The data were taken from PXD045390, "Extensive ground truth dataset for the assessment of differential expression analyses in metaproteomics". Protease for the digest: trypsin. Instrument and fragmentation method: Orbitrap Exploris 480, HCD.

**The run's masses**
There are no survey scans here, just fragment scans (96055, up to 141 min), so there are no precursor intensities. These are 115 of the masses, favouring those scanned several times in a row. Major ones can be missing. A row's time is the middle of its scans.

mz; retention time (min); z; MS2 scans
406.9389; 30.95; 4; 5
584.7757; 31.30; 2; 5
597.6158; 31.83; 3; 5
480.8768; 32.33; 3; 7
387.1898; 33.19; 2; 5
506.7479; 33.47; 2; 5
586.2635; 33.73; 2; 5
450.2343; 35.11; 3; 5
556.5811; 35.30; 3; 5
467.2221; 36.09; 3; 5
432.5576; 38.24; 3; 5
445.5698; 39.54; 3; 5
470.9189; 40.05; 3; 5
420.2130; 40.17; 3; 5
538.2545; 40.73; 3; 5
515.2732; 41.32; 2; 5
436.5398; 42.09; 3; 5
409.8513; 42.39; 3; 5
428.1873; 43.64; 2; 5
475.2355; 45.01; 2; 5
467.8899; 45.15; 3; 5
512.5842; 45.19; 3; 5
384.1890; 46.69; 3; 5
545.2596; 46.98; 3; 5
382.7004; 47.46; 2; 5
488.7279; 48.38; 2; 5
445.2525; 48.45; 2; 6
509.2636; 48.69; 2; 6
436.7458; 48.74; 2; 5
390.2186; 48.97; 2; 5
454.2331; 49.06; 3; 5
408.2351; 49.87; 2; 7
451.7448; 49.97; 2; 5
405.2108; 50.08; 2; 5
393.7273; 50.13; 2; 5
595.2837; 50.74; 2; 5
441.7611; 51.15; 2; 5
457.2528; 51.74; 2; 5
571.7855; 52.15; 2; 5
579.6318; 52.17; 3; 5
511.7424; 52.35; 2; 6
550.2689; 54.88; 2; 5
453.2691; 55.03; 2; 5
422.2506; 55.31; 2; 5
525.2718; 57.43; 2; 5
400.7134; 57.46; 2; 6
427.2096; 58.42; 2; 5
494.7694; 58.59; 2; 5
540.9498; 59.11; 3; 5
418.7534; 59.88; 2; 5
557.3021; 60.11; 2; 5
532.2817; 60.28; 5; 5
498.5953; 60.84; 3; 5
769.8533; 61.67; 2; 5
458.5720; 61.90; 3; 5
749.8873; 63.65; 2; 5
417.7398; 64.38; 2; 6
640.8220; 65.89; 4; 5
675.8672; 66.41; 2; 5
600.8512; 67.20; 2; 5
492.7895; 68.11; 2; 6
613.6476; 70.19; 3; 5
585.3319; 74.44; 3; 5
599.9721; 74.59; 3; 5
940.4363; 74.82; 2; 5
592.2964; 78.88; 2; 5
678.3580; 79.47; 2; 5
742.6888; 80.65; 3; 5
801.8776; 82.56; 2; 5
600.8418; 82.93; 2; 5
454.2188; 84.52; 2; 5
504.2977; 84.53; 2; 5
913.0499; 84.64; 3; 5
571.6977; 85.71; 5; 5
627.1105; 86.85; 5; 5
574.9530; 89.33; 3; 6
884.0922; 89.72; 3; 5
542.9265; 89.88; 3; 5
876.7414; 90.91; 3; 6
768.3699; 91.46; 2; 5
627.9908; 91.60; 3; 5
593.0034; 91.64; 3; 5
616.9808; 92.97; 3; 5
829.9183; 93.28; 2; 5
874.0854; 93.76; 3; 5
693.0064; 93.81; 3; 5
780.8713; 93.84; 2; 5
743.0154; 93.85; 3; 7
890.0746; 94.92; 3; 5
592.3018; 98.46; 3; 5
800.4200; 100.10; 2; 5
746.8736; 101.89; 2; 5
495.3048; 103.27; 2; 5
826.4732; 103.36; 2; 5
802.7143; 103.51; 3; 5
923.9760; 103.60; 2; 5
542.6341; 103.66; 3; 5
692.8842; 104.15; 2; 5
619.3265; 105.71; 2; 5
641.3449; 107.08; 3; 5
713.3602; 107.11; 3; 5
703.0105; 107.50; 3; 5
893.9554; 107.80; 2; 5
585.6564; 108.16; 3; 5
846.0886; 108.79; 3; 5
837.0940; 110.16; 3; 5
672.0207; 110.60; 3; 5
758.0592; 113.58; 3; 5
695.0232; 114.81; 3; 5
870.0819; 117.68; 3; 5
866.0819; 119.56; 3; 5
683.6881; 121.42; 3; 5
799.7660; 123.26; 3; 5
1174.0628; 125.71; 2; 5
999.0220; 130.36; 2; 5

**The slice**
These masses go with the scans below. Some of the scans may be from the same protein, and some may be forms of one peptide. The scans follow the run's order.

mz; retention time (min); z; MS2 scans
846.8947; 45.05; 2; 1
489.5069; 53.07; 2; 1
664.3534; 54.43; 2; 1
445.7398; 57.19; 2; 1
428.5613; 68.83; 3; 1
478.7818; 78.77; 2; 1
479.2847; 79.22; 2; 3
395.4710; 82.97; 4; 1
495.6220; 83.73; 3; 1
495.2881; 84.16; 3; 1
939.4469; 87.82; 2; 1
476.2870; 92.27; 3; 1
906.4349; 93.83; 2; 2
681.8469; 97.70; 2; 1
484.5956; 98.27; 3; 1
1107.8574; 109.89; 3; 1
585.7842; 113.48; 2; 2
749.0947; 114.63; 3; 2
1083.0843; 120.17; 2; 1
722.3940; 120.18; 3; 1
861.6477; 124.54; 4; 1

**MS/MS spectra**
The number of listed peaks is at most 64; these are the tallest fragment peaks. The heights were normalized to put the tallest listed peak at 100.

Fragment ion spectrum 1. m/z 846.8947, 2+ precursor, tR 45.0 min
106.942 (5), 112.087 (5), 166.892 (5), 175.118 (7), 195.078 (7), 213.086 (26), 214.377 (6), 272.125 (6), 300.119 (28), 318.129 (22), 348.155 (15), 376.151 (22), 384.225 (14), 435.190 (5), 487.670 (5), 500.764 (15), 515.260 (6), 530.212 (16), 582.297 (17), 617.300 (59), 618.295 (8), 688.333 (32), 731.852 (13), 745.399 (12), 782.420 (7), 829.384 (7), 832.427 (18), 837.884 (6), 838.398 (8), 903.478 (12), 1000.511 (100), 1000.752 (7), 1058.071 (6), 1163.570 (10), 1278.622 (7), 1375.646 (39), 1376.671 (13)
Peak identities: y1 at 175.118, y6 at 617.300, y7 at 745.399, y8 at 832.427, y9 at 903.478, y10 at 1000.511, y10++ at 500.764, y11 at 1163.570, y11++ at 582.297, y12 at 1278.622, y13 at 1375.646, y13++ at 688.333, y14++ at 731.852, b3 at 318.129, b5 at 530.212, b2-H2O at 213.086, b3-H2O at 300.119, parent-H2O++ at 837.884, parent-NH3++ at 838.398, int. PSS at 272.125, int. PDY at 376.151, int. PASK at 384.225, R-NH3 immonium at 112.087
Best hit: (+42.01)-STSPDYPASKPSSGNR (99%)
From: DUF2291 domain-containing protein (eryH, Q1M4Q6, Rhizobium johnstonii)

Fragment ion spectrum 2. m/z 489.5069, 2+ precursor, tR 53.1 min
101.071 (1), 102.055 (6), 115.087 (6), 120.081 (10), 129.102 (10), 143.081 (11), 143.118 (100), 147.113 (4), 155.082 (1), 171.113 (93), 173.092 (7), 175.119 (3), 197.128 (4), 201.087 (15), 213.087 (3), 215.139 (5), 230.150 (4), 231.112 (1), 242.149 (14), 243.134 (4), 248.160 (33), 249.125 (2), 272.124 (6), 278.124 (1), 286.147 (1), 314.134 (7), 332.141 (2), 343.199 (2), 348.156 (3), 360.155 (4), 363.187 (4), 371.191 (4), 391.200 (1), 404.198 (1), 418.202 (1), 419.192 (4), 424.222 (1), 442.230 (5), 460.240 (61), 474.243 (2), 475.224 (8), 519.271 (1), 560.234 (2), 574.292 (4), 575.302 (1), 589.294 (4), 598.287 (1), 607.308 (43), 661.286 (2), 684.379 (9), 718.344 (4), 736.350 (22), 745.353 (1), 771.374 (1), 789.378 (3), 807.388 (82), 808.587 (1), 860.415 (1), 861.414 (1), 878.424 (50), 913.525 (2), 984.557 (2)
Peak identities: nothing assigned
Best hit: no confident match
Several fragments fit a peptide of similar m/z: VAAEFPDTK, 2+, precursor 489.25. Ions: y1 at 147.113, b2 at 171.113, b3 at 242.149, y2 at 248.160, y3 at 363.187, b4 at 371.191, y4 at 460.240, y5 at 607.308, y6 at 736.350, y7 at 807.388, y8 at 878.424

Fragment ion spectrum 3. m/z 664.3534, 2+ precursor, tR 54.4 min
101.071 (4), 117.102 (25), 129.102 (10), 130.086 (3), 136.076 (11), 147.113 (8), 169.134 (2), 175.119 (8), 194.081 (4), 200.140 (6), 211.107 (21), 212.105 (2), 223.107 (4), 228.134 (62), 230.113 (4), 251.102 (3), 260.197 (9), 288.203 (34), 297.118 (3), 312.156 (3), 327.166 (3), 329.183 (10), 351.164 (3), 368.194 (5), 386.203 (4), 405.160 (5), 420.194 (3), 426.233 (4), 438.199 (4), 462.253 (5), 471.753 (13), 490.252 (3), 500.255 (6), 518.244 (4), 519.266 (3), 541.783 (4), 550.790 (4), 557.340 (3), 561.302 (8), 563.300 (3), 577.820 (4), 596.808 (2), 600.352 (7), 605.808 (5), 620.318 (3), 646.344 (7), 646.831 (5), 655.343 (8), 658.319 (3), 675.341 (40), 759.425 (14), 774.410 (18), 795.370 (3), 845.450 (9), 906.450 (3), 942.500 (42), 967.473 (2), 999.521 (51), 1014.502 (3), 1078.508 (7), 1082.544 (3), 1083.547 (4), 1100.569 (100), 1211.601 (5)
Peak identities: y1 at 175.119, y2 at 288.203, y5 at 561.302, y6 at 675.341, y7 at 774.410, y8 at 845.450, y9 at 942.500, y9++ at 471.753, y10 at 999.521, y11 at 1100.569, y11++ at 550.790, b2 at 228.134, b3 at 329.183, b4 at 386.203, y6-NH3 at 658.319, y11-NH3 at 1083.547, y11-H2O++ at 541.783, y12-NH3 at 1211.601, y12-H2O++ at 605.808, b2-NH3 at 211.107, b3-NH3 at 312.156, b4-H2O at 368.194, a2 at 200.140, parent-H2O++ at 655.343, int. QT-H2O at 212.105, int. QT at 230.113, int. TGPA at 327.166, Q immonium at 101.071
Best hit: VQTGPAVNGTDLR (99%)
From: DUF2291 domain-containing protein (eryH, Q1M4Q6, Rhizobium johnstonii)

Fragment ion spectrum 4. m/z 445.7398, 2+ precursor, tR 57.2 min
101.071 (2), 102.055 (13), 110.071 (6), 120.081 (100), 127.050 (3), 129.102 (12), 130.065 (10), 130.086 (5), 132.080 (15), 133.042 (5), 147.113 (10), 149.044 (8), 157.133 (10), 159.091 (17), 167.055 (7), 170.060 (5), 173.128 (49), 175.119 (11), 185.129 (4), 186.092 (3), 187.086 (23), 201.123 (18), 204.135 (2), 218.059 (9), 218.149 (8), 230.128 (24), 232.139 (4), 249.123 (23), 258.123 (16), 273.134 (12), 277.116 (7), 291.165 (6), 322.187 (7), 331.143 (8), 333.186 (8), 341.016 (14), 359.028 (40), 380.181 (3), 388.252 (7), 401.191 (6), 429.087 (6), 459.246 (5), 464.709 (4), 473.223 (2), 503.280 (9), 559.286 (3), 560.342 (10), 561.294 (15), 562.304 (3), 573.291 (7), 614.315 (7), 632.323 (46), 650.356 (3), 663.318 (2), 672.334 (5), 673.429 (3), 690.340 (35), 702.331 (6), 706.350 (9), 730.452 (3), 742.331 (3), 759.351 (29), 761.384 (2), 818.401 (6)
Peak identities: y1 at 147.113, y2 at 204.135, y3 at 291.165, y6 at 560.342, y7 at 673.429, y8 at 730.452, b2 at 218.059, b3 at 331.143, y1-H2O at 129.102, y1-NH3 at 130.086, a1 at 133.042
Best hit: C(+57.02)GLLGVSGK (90%)
From: Acetate kinase (pduW, Q1MI30, Rhizobium johnstonii)
Likely also present: FENWGENHFR, 3+, precursor 445.87. Ions: y1 at 175.119, b2 at 277.116, y2 at 322.187, y3 at 459.246, y4 at 573.291, y5 at 702.331, y6 at 759.351

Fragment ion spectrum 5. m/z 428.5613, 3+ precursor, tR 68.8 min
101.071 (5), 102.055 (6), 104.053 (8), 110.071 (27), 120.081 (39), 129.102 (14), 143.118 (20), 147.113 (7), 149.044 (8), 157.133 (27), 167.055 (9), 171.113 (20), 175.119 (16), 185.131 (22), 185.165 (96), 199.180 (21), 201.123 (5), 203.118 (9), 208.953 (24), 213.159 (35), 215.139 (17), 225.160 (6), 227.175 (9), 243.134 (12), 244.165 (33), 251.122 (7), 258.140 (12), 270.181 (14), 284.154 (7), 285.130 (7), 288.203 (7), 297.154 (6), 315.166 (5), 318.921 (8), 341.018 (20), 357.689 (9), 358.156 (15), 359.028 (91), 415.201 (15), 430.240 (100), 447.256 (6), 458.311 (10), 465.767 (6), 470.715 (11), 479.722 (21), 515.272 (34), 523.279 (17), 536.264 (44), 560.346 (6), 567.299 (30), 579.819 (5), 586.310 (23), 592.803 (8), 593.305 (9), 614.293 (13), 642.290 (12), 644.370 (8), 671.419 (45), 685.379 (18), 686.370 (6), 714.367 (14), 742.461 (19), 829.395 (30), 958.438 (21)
Peak identities: y1 at 175.119, y4 at 430.240, y5 at 567.299, y5++ at 284.154, y6 at 714.367, y6++ at 357.689, y7 at 829.395, y7++ at 415.201, y8 at 958.438, y8++ at 479.722, y9++ at 536.264, y10++ at 592.803, b2 at 213.159, y8-H2O++ at 470.715, a2 at 185.165, int. LL-CO at 199.180, int. LE-CO at 215.139, int. LL at 227.175, int. LE at 243.134, E immonium at 102.055, H immonium at 110.071, F immonium at 120.081, y10++ M+1 at 593.305
Best hit: VLLEDFHPASR (99%)
From: Acetate kinase (pduW, Q1MI30, Rhizobium johnstonii)

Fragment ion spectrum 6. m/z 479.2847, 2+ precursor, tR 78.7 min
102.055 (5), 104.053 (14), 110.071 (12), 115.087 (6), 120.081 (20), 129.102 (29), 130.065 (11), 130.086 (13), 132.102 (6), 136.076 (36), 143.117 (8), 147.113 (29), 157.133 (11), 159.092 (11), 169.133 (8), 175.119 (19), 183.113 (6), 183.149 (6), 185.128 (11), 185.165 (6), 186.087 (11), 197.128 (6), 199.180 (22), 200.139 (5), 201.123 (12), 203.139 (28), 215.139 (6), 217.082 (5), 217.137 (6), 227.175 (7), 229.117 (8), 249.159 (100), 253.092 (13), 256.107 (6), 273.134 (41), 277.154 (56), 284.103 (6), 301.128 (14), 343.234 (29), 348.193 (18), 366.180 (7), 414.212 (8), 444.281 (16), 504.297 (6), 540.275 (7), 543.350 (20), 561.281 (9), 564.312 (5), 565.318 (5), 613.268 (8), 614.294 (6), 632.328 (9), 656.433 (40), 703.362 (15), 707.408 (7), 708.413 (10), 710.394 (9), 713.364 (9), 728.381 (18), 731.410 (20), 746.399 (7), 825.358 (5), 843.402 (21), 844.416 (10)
Peak identities: y1 at 147.113, y3 at 343.234, y4 at 444.281, y5 at 543.350, y6 at 656.433, b2 at 301.128, b3 at 414.212, y1-H2O at 129.102, y1-NH3 at 130.086, b2-NH3 at 284.103, a2 at 273.134, W immonium at 159.092
Best hit: NWLVTPVK isolated at M+1 (99%)
From: DUF2291 domain-containing protein (eryH, Q1M4Q6, Rhizobium johnstonii)

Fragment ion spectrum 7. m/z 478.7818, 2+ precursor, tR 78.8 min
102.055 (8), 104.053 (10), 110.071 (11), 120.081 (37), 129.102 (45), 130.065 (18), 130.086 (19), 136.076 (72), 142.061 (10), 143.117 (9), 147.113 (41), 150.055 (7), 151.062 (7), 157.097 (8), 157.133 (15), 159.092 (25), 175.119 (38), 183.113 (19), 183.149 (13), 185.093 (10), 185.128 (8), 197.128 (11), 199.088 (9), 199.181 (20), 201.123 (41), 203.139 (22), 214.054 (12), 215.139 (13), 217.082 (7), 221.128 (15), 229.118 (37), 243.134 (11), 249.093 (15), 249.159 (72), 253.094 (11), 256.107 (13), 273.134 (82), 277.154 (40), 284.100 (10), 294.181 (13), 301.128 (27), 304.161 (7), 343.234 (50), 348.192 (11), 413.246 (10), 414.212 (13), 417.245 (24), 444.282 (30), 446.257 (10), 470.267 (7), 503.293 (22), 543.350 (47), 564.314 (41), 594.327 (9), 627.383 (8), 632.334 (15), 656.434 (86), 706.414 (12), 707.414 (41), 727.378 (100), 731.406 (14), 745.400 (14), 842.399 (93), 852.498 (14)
Peak identities: y1 at 147.113, y3 at 343.234, y4 at 444.282, y5 at 543.350, y6 at 656.434, b2 at 301.128, b3 at 414.212, y1-H2O at 129.102, y1-NH3 at 130.086, y7-NH3++ at 413.246, b2-NH3 at 284.100, a2 at 273.134, parent-NH3++ at 470.267, W immonium at 159.092
Best hit: NWLVTPVK (99%)
From: DUF2291 domain-containing protein (eryH, Q1M4Q6, Rhizobium johnstonii)
Likely also present: IDYFLER, 2+, precursor 478.25. Ions: y1 at 175.119, b2 at 229.118, y2 at 304.161, y3 at 417.245, y4 at 564.314, y5 at 727.378, y6 at 842.399

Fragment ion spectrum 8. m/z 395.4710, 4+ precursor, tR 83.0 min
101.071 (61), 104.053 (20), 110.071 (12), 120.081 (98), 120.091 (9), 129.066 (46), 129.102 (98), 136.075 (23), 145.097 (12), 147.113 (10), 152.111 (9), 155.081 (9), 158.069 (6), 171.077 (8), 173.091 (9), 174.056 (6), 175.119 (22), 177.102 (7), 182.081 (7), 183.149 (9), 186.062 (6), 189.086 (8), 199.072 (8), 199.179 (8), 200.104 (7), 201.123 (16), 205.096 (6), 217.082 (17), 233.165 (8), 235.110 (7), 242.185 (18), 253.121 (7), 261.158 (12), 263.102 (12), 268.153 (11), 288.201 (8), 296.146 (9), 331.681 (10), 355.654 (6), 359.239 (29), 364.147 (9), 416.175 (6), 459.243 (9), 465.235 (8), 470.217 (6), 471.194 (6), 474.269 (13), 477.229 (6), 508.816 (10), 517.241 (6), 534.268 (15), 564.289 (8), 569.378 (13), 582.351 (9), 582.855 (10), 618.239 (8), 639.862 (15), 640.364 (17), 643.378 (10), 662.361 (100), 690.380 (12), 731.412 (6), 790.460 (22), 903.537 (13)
Peak identities: y1 at 147.113, y2++ at 152.111, y5 at 662.361, y5++ at 331.681, y6 at 790.460, y7 at 903.537, y8++ at 508.816, y9++ at 582.351, y10++ at 639.862, y11++ at 690.380, b2 at 129.066, b3 at 200.104, b5 at 416.175, y1-H2O at 129.102, a2 at 101.071, int. AT-CO at 145.097, int. AT-H2O at 155.081, int. AT at 173.091, int. TD-CO at 189.086, int. TD-H2O at 199.072, int. TD at 217.082, int. FL-CO at 233.165, int. DF-CO at 235.110, int. LK at 242.185, int. FL at 261.158, int. DF at 263.102, F immonium at 120.081, y9++ M+1 at 582.855, y10++ M+1 at 640.364
Best hit: AGATDFLLKPFDRK (99%)
From: Two-component response regulator transcriptional regulatory protein (RL3759, Q1MCT1, Rhizobium johnstonii)

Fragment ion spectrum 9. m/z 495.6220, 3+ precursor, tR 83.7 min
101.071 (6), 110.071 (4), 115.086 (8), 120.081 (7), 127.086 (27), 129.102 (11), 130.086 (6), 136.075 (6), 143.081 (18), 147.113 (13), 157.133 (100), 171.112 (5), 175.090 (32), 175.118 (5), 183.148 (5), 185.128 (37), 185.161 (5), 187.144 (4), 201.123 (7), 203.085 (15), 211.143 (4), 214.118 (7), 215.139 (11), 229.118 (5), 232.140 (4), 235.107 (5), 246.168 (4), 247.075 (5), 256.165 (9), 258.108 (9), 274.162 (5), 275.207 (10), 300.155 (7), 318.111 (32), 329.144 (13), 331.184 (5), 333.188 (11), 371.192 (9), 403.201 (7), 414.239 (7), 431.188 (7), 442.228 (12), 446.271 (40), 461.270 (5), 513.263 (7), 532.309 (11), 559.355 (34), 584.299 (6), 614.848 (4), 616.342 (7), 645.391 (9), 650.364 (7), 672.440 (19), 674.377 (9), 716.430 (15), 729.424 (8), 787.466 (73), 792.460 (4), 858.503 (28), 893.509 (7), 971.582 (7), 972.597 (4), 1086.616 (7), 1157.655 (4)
Peak identities: y1 at 147.113, y2 at 275.207, y4 at 461.270, y5 at 532.309, y6 at 645.391, y7 at 716.430, y8 at 787.466, y9 at 858.503, y10 at 971.582, y11 at 1086.616, y12 at 1157.655, y13++ at 614.848, y14++ at 650.364, b2 at 185.128, b3 at 256.165, b6 at 513.263, y1-H2O at 129.102, y1-NH3 at 130.086, a2 at 157.133, int. AA-CO at 115.086, int. AA at 143.081, int. DL-CO at 201.123, int. AAA at 214.118, int. DL at 229.118, int. AAD at 258.108, int. ADL at 300.155, int. AAAD at 329.144, int. AADL at 371.192
Best hit: AIAAADLAAAIAADKK isolated at M+1 (99%)
From: DUF2291 domain-containing protein (eryH, Q1M4Q6, Rhizobium johnstonii)

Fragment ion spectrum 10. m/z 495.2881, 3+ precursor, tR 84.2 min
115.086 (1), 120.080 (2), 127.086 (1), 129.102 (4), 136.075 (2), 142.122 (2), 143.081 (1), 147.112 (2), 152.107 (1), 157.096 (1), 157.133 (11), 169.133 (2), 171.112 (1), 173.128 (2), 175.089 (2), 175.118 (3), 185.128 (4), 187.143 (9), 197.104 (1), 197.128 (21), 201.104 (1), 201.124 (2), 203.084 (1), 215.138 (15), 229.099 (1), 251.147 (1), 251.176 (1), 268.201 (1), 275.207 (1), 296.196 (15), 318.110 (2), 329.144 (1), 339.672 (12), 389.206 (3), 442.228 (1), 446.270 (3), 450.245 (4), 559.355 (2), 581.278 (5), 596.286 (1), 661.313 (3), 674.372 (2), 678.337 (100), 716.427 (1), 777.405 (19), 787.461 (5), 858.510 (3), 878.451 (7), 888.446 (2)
Peak identities: y1 at 147.112, y2 at 275.207, y7 at 716.427, y8 at 787.461, y9 at 858.510, b2 at 185.128, y1-H2O at 129.102, a2 at 157.133
Best hit: AIAAADLAAAIAADKK (90%)
From: DUF2291 domain-containing protein (eryH, Q1M4Q6, Rhizobium johnstonii)
Likely also present: LTVPMFQR, 2+, precursor 496.27. Ions: y1 at 175.118, b2 at 215.138, y3 at 450.245, y5 at 678.337, y6 at 777.405, y7 at 878.451

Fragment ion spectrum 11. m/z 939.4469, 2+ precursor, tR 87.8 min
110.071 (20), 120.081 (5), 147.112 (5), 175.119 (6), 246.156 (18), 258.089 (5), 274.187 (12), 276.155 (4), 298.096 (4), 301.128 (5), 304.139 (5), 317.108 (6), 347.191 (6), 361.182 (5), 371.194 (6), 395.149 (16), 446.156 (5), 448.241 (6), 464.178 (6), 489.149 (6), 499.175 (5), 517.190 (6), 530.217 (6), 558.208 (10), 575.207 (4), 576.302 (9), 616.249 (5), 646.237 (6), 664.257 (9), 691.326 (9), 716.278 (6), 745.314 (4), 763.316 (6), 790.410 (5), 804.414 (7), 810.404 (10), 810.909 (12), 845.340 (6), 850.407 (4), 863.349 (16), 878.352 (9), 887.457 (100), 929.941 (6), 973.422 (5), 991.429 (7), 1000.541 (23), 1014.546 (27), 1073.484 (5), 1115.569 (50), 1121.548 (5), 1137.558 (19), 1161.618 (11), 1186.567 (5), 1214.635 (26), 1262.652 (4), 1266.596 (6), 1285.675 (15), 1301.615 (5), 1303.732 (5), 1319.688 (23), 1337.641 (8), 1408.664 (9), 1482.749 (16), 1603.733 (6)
Peak identities: y1 at 175.119, y2 at 246.156, y3 at 361.182, y8 at 790.410, y9 at 887.457, y10 at 1000.541, y11 at 1115.569, y12 at 1214.635, y13 at 1285.675, b5 at 464.178, b7 at 664.257, b9 at 878.352, b10 at 991.429, b6-H2O at 575.207, b8-H2O at 745.314, b10-H2O at 973.422, int. SGGD at 317.108, int. AIDA at 371.194, F immonium at 120.081
Best hit: FSGGDEAVDLPSGTAIDAR (99%)
From: Acetate kinase (pduW, Q1MI30, Rhizobium johnstonii)

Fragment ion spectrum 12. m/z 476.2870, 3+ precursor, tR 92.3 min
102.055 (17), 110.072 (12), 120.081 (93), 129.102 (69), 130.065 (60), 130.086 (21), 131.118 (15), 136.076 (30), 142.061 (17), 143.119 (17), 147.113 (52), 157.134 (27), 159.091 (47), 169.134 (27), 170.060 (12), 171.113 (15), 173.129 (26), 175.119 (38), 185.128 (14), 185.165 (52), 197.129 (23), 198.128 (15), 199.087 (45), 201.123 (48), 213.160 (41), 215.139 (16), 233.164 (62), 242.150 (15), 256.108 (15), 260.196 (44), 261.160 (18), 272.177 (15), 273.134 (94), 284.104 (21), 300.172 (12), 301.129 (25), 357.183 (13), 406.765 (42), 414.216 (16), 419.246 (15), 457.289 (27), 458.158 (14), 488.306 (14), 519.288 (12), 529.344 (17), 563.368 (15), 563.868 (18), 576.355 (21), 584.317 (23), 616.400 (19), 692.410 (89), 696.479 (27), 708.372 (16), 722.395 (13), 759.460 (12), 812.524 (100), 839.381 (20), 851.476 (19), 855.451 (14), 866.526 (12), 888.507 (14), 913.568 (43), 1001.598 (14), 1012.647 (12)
Peak identities: y1 at 147.113, y2 at 260.196, y4 at 488.306, y5 at 616.400, y7 at 812.524, y7++ at 406.765, y8 at 913.568, y8++ at 457.289, y9 at 1012.647, y10++ at 563.368, b2 at 301.129, b3 at 414.216, y1-H2O at 129.102, y1-NH3 at 130.086, b2-NH3 at 284.104, a2 at 273.134, E immonium at 102.055, W immonium at 159.091, y10++ M+1 at 563.868
Best hit: NWLVTPVKVELK isolated at M+1 (99%)
From: DUF2291 domain-containing protein (eryH, Q1M4Q6, Rhizobium johnstonii)

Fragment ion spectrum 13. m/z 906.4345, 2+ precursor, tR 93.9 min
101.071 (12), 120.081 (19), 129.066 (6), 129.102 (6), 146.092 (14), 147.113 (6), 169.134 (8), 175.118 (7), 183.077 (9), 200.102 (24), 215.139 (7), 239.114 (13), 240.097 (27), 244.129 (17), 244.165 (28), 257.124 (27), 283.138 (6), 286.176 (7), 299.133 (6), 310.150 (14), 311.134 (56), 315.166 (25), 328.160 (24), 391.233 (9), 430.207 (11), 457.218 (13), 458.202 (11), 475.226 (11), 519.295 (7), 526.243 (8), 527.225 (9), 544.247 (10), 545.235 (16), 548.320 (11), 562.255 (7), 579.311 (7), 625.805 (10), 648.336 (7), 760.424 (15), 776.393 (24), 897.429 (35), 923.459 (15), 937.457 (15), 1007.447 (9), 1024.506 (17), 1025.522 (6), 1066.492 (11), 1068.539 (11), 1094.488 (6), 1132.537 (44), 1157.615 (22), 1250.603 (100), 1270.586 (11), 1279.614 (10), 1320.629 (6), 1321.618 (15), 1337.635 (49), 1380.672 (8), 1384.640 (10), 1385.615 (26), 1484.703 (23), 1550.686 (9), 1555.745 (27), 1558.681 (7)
Peak identities: y1 at 147.113, y2 at 244.165, y3 at 391.233, y4 at 519.295, y5 at 648.336, y7 at 776.393, y8 at 923.459, y9 at 1024.506, y11 at 1250.603, y11++ at 625.805, y12 at 1337.635, y13 at 1484.703, y14 at 1555.745, b2 at 257.124, b3 at 328.160, b4 at 475.226, b5 at 562.255, y1-H2O at 129.102, b2-H2O at 239.114, b2-NH3 at 240.097, b3-H2O at 310.150, b3-NH3 at 311.134, b4-H2O at 457.218, b4-NH3 at 458.202, b5-H2O at 544.247, b5-NH3 at 545.235, b14-H2O at 1550.686, a1 at 101.071, parent-H2O++ at 897.429, int. GA at 129.066, int. QA at 200.102, F immonium at 120.081
Best hit: QQAFSPETFGAEQFPK (99%)
From: DUF2291 domain-containing protein (eryH, Q1M4Q6, Rhizobium johnstonii)

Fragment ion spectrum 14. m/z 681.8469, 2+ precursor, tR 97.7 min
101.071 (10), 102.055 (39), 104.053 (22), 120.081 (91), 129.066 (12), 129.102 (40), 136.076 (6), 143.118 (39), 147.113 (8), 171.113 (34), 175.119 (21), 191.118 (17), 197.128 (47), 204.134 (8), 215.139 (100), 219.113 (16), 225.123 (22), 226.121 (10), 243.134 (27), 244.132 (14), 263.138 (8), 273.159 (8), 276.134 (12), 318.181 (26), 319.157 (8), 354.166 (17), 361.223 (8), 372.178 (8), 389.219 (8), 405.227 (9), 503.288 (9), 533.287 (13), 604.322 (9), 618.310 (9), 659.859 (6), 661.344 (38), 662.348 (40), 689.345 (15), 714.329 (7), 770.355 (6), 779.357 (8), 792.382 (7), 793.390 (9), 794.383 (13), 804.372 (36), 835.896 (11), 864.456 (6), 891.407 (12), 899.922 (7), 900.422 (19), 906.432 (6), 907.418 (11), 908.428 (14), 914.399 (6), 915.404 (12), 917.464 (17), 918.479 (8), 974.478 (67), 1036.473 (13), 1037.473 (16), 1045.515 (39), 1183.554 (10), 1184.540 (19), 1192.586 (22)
Peak identities: y1 at 147.113, y2 at 204.134, y3 at 319.157, y6 at 618.310, y7 at 689.345, y8 at 804.372, y9 at 917.464, y10 at 974.478, y11 at 1045.515, y12 at 1192.586, b2 at 171.113, b3 at 318.181, b4 at 389.219, y1-H2O at 129.102, a2 at 143.118, a4 at 361.223, int. FAG at 276.134, F immonium at 120.081
Best hit: AVFAGLDADALDGK (99%)
From: DUF2291 domain-containing protein (eryH, Q1M4Q6, Rhizobium johnstonii)
Likely also present: EIELEDKFENMGAQMVR, 3+, precursor 680.32. Ions: y1 at 175.119, b2 at 243.134, b3 at 372.178, y3 at 405.227, y4 at 533.287, y5 at 604.322, y6 at 661.344, y7 at 792.382, y8 at 906.432

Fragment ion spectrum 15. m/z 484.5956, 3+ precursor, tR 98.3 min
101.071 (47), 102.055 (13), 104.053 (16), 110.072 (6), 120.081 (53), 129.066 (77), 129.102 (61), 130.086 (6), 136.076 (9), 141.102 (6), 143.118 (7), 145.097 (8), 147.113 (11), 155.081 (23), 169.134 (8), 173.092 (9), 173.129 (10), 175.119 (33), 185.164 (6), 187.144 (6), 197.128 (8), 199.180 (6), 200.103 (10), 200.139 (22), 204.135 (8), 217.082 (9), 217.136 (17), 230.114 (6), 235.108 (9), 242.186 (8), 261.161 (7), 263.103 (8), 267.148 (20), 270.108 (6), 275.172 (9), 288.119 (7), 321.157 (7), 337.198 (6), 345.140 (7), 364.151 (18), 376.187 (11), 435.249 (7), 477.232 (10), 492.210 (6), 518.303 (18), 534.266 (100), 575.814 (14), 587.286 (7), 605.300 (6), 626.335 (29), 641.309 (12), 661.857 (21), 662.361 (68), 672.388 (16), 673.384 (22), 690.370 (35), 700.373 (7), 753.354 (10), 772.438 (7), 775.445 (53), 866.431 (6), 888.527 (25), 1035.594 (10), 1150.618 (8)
Peak identities: y1 at 175.119, y4 at 534.266, y5 at 662.361, y6 at 775.445, y7 at 888.527, y8 at 1035.594, y8++ at 518.303, y9 at 1150.618, y9++ at 575.814, y10++ at 626.335, y11++ at 661.857, y12++ at 690.370, b2 at 129.066, b3 at 200.103, a2 at 101.071, int. AT-CO at 145.097, int. AT-H2O at 155.081, int. AT at 173.092, int. TD at 217.082, int. GAT at 230.114, int. DF-CO at 235.108, int. LK at 242.186, int. FL at 261.161, int. DF at 263.103, int. ATD-H2O at 270.108, int. ATD at 288.119, int. GATD at 345.140, int. TDF at 364.151, int. DFL at 376.187, int. TDFL at 477.232, F immonium at 120.081
Best hit: AGATDFLLKPFDR isolated at M+1 (99%)
From: Two-component response regulator transcriptional regulatory protein (RL3759, Q1MCT1, Rhizobium johnstonii)

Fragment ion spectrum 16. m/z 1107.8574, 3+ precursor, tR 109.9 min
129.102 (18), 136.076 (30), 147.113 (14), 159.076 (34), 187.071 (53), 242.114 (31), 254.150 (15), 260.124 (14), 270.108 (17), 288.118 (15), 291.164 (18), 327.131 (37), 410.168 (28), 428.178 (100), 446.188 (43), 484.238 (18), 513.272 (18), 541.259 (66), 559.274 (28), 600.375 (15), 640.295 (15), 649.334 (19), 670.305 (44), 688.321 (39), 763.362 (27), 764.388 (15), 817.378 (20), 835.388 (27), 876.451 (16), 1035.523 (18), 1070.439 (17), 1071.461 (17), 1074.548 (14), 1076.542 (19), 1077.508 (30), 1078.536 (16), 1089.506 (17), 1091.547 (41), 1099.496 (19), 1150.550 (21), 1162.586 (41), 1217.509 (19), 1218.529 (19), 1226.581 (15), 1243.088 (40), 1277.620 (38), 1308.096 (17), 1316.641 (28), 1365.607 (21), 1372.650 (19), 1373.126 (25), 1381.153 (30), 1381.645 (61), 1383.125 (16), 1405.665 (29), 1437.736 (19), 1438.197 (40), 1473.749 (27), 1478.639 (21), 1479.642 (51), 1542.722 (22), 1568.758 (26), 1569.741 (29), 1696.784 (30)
Peak identities: y1 at 147.113, y5 at 649.334, y6 at 763.362, y7 at 876.451, y10 at 1091.547, y11 at 1162.586, y12 at 1277.620, y13 at 1405.665, y14 at 1568.758, y15 at 1696.784, y20++ at 1150.550, y22++ at 1243.088, y23++ at 1316.641, y24++ at 1381.153, b2 at 187.071, b3 at 288.118, b5 at 446.188, b6 at 559.274, b7 at 688.321, b8 at 835.388, y1-H2O at 129.102, y23-NH3++ at 1308.096, y24-NH3++ at 1372.650, b3-H2O at 270.108, b4-H2O at 327.131, b5-H2O at 428.178, b6-H2O at 541.259, b7-H2O at 670.305, b8-H2O at 817.378, b13-NH3 at 1365.607, a2 at 159.076, a3 at 260.124, Y immonium at 136.076, y24++ M+1 at 1381.645
Best hit: DATGTIEFGQFTNQIQYQDAGSAINNEMKK isolated at M+2 (98%)
From: DUF2291 domain-containing protein (eryH, Q1M4Q6, Rhizobium johnstonii)

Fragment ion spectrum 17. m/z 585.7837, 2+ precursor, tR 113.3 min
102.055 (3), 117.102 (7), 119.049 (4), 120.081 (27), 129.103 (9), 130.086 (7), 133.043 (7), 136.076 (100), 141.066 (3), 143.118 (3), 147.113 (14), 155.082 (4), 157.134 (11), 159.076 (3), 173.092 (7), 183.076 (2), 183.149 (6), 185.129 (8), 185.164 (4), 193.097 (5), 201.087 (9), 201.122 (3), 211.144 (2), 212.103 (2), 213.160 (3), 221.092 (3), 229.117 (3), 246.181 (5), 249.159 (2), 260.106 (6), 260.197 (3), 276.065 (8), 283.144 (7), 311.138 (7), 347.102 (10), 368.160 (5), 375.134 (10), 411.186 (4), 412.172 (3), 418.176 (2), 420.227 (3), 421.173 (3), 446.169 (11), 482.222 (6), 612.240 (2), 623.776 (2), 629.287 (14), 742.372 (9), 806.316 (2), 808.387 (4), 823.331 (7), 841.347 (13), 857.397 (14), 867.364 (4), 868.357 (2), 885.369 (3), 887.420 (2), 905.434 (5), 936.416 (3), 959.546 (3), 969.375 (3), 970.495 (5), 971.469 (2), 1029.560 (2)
Peak identities: y3 at 482.222, y4 at 629.287, y5 at 742.372, y6 at 857.397, b2 at 201.087, b2-H2O at 183.076, b4-H2O at 411.186, a1 at 102.055, a2 at 173.092, F immonium at 120.081, C(cam) immonium at 133.043
Best hit: EALDLFC(+57.02)FR (99%)
From: Acetate kinase (pduW, Q1MI30, Rhizobium johnstonii)

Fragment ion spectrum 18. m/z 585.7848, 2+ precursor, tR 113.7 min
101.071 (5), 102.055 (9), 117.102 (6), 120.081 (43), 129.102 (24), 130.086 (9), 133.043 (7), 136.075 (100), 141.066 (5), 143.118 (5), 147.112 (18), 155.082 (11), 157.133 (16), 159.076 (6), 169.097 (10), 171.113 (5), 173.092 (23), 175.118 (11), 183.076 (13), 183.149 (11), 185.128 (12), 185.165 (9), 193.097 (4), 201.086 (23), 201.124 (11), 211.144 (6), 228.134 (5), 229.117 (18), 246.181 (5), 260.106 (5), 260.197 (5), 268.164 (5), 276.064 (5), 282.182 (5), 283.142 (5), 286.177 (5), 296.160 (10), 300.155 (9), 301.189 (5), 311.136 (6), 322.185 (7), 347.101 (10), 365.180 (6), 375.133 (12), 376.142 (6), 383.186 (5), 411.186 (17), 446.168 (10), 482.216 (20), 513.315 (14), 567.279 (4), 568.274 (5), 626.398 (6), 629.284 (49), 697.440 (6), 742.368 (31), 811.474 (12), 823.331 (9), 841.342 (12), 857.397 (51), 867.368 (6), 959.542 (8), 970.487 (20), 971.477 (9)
Same precursor as scan 17 and at about the same time. Shared peaks include that scan's b2, y3, y4, y5 and y6.
Peak identities: y1 at 175.118, y2 at 322.185, y3 at 482.216, y4 at 629.284, y5 at 742.368, y6 at 857.397, y7 at 970.487, b2 at 201.086, b2-H2O at 183.076, b3-H2O at 296.160, b4-H2O at 411.186, a1 at 102.055, a2 at 173.092, a3 at 286.177, int. ALD at 300.155, F immonium at 120.081, C(cam) immonium at 133.043
Best hit: EALDLFC(+57.02)FR (99%)
From: Acetate kinase (pduW, Q1MI30, Rhizobium johnstonii)
Likely also present: LGGSAMTAAAINALARPGL, 3+, precursor 585.66. Ions: b2 at 171.113, b3 at 228.134, y5 at 513.315, y6 at 626.398, y8 at 811.474

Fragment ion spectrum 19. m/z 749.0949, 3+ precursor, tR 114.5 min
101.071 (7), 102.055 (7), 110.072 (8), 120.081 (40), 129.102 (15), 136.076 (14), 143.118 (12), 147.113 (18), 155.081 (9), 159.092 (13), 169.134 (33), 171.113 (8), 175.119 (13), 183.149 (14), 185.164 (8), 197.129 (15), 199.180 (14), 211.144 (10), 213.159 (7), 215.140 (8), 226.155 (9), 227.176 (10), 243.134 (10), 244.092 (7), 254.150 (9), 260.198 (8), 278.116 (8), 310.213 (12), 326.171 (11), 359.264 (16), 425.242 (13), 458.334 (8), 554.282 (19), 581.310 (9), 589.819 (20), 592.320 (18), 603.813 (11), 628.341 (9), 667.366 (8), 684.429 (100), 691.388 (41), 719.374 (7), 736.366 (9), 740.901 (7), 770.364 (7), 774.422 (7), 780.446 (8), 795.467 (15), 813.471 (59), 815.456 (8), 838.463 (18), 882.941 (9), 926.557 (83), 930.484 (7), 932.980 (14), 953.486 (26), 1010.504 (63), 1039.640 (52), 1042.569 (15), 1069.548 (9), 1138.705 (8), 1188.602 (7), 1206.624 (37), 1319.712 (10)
Peak identities: y1 at 147.113, y2 at 260.198, y3 at 359.264, y4 at 458.334, y6 at 684.429, y7 at 813.471, y8 at 926.557, y9 at 1039.640, y10 at 1138.705, b2 at 213.159, b6 at 592.320, b7 at 691.388, b8 at 838.463, b9 at 953.486, b10 at 1010.504, b11++ at 554.282, b12 at 1206.624, b12++ at 603.813, b13 at 1319.712, y1-H2O at 129.102, y7-H2O at 795.467, b12-H2O at 1188.602, a2 at 185.164, int. GP at 155.081, int. PV-CO at 169.134, int. PV at 197.129, int. LL-CO at 199.180, int. LE-CO at 215.140, int. LL at 227.176, int. LE at 243.134, int. GPV at 254.150, int. PVL at 310.213, int. PEV at 326.171, int. PEVV at 425.242, Q immonium at 101.071, E immonium at 102.055, H immonium at 110.072, F immonium at 120.081
Best hit: IVHGGQVFDGPVLLEPEVVLK (99%)
From: Acetate kinase (pduW, Q1MI30, Rhizobium johnstonii)

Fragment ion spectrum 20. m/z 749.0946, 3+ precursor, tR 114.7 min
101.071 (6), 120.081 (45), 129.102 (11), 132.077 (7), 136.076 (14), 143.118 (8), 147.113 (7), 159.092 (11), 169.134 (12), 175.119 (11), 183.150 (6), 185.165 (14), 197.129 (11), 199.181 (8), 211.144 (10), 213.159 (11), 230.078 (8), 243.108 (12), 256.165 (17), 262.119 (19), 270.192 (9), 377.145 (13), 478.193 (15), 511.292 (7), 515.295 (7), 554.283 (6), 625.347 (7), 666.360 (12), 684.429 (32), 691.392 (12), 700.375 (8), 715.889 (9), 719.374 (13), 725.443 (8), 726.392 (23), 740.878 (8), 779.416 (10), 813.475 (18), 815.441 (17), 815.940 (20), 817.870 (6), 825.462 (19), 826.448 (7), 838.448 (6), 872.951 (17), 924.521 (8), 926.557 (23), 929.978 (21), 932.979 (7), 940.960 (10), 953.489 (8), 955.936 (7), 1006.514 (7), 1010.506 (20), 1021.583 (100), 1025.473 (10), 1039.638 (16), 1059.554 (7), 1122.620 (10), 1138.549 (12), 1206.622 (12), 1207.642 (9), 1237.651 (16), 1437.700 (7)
Same precursor as scan 19 and at about the same time. Shared peaks include scan 19's b10, b11++, b12, y1, y6, y7, y8 and y9.
Peak identities: y1 at 147.113, y6 at 684.429, y7 at 813.475, y8 at 926.557, y9 at 1039.638, b2 at 213.159, b7 at 691.392, b8 at 838.448, b9 at 953.489, b10 at 1010.506, b11++ at 554.283, b12 at 1206.622, y1-H2O at 129.102, a2 at 185.165, int. GGQ at 243.108, Q immonium at 101.071, F immonium at 120.081
Best hit: IVHGGQVFDGPVLLEPEVVLK (99%)
From: Acetate kinase (pduW, Q1MI30, Rhizobium johnstonii)
Likely also present: FNDTPVVTFGVFR, 2+, precursor 749.89. Ions: y1 at 175.119, b2 at 262.119, b3 at 377.145, b4 at 478.193, y5 at 625.347, y6 at 726.392, y7 at 825.462, y9 at 1021.583, y11 at 1237.651

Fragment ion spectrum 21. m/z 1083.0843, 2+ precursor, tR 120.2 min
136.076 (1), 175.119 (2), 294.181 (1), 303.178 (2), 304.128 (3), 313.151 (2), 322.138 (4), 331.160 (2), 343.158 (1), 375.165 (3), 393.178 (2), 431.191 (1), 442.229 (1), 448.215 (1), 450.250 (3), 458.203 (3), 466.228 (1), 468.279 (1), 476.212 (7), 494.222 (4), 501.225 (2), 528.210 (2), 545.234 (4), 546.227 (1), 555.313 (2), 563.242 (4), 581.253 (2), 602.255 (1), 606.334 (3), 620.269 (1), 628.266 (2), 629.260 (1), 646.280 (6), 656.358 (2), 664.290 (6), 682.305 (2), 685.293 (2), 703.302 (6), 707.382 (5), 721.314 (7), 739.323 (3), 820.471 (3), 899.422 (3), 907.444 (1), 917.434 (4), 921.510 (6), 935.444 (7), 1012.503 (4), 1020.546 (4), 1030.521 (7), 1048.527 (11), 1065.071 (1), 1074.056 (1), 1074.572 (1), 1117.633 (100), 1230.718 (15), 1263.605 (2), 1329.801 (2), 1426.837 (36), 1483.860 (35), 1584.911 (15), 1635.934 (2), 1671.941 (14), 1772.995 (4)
Peak identities: y1 at 175.119, y3 at 303.178, y4 at 450.250, y6 at 606.334, y7 at 707.382, y8 at 820.471, y9 at 921.510, y11 at 1117.633, y12 at 1230.718, y13 at 1329.801, y14 at 1426.837, y15 at 1483.860, y16 at 1584.911, y17 at 1671.941, y18 at 1772.995, b3 at 322.138, b4 at 393.178, b5 at 494.222, b6 at 581.253, b7 at 682.305, b8 at 739.323, b10 at 935.444, b11 at 1048.527, b3-H2O at 304.128, b4-H2O at 375.165, b5-H2O at 476.212, b6-H2O at 563.242, b7-H2O at 664.290, b8-H2O at 721.314, b10-H2O at 917.434, b11-H2O at 1030.521, a5 at 466.228, a10 at 907.444, parent-NH3++ at 1074.572, int. GTAT at 331.160, int. STGP at 343.158, Y immonium at 136.076
Best hit: YGTATSTGPVIPVTLTGVFGAR (99%)
From: DUF2291 domain-containing protein (eryH, Q1M4Q6, Rhizobium johnstonii)

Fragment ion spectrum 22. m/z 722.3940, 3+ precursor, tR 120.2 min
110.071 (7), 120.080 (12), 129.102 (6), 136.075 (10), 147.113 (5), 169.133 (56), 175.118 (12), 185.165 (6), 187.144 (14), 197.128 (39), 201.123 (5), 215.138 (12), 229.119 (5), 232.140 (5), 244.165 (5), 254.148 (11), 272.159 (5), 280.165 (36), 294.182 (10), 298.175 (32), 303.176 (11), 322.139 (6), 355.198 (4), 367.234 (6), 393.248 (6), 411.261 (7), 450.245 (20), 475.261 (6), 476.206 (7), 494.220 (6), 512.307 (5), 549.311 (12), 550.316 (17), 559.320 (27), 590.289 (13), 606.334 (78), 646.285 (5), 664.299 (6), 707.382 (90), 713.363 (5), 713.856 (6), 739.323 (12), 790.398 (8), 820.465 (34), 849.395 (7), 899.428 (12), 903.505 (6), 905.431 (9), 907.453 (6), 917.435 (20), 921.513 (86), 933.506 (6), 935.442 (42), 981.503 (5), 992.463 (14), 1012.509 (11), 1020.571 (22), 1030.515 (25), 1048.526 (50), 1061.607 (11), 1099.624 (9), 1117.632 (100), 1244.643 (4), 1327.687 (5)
Same neutral mass as scan 21, at another charge and at about the same time. Recurring here: scan 21's y1, y3, y4, y6, y7, y8, y9 and y11.
Peak identities: y1 at 175.118, y3 at 303.176, y4 at 450.245, y5 at 549.311, y6 at 606.334, y7 at 707.382, y8 at 820.465, y9 at 921.513, y10 at 1020.571, y11 at 1117.632, y11++ at 559.320, b3 at 322.139, b5 at 494.220, b8 at 739.323, b10 at 935.442, b11 at 1048.526, b13 at 1244.643, y9-H2O at 903.505, y11-H2O at 1099.624, y11-H2O++ at 550.316, b10-H2O at 917.435, b11-H2O at 1030.515, b14-H2O at 1327.687, a10 at 907.453, int. PV-CO at 169.133, int. TL-CO at 187.144, int. PV at 197.128, int. VT at 201.123, int. TL at 215.138, int. GPV at 254.148, int. LTG at 272.159, int. PVT-H2O at 280.165, int. PVT at 298.175, int. TGPV at 355.198, int. GPVI at 367.234, int. IPVT at 411.261, int. PVTLT at 512.307, F immonium at 120.080, Y immonium at 136.075
Best hit: YGTATSTGPVIPVTLTGVFGAR (99%)
From: DUF2291 domain-containing protein (eryH, Q1M4Q6, Rhizobium johnstonii)
Likely also present: IDAQDDFVSALSDSIDSGVGR, 3+, precursor 723.01. Ions: b2 at 229.119, y2 at 232.140, y5 at 475.261, y6 at 590.289, y8 at 790.398, y9 at 905.431, y10 at 992.463

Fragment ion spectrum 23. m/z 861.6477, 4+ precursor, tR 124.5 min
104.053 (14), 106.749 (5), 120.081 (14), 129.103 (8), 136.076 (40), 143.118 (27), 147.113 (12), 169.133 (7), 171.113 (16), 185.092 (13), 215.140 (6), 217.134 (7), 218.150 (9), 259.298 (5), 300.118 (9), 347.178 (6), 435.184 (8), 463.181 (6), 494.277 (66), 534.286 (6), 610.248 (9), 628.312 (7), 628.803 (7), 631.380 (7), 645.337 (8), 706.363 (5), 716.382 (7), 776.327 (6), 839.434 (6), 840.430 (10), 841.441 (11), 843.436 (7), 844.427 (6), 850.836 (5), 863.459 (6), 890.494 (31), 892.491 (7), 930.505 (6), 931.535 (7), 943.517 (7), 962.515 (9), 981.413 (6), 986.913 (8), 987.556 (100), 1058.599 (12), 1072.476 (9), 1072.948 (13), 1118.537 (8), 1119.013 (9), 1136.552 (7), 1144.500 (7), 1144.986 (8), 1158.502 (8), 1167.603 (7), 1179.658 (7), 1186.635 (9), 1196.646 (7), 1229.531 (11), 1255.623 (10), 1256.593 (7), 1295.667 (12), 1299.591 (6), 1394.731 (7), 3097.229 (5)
Peak identities: nothing assigned
Best hit: unknown

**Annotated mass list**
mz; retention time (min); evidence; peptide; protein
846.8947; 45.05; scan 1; (+42.01)-STSPDYPASKPSSGNR; eryH
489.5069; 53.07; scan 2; not assigned; -
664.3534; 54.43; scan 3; VQTGPAVNGTDLR; eryH
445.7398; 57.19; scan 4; C(+57.02)GLLGVSGK; pduW
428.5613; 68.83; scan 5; VLLEDFHPASR; pduW
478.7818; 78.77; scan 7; NWLVTPVK; eryH
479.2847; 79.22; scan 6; NWLVTPVK isolated at M+1; eryH
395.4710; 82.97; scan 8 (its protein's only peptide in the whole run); AGATDFLLKPFDRK; Two-component response regulator transcriptional regulatory protein (Q1MCT1) (rests on one peptide)
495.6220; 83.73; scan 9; AIAAADLAAAIAADKK isolated at M+1; eryH
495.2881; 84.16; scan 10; AIAAADLAAAIAADKK; eryH
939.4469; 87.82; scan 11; FSGGDEAVDLPSGTAIDAR; pduW
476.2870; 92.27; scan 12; NWLVTPVKVELK isolated at M+1; eryH
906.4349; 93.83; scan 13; QQAFSPETFGAEQFPK; eryH
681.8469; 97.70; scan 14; AVFAGLDADALDGK; eryH
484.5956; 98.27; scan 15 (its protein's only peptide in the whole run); AGATDFLLKPFDR isolated at M+1; Two-component response regulator transcriptional regulatory protein (Q1MCT1) (rests on one peptide)
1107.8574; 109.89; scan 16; DATGTIEFGQFTNQIQYQDAGSAINNEMKK isolated at M+2; eryH
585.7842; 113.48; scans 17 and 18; EALDLFC(+57.02)FR; pduW
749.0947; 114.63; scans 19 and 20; IVHGGQVFDGPVLLEPEVVLK; pduW
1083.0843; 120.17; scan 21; YGTATSTGPVIPVTLTGVFGAR; eryH
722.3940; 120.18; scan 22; YGTATSTGPVIPVTLTGVFGAR; eryH
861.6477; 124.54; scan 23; not assigned; -

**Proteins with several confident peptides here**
- Scans 1, 3, 6, 7, 9, 10, 12, 13, 14, 16, 21 and 22: 9 peptides of DUF2291 domain-containing protein (eryH, Q1M4Q6, Rhizobium johnstonii). These scans cover residues 2-17, 50-65, 74-89, 95-116, 136-192 and 207-218 of its 218 residues.
- Scans 4, 5, 11, 17, 18, 19 and 20: 5 peptides of Acetate kinase (pduW, Q1MI30, Rhizobium johnstonii). These scans cover residues 47-65, 88-108, 266-274 and 280-299 of its 390 residues.
- Scans 8 and 15: 2 peptides of Two-component response regulator transcriptional regulatory protein (RL3759, Q1MCT1, Rhizobium johnstonii). These scans cover residues 94-107 of its 120 residues.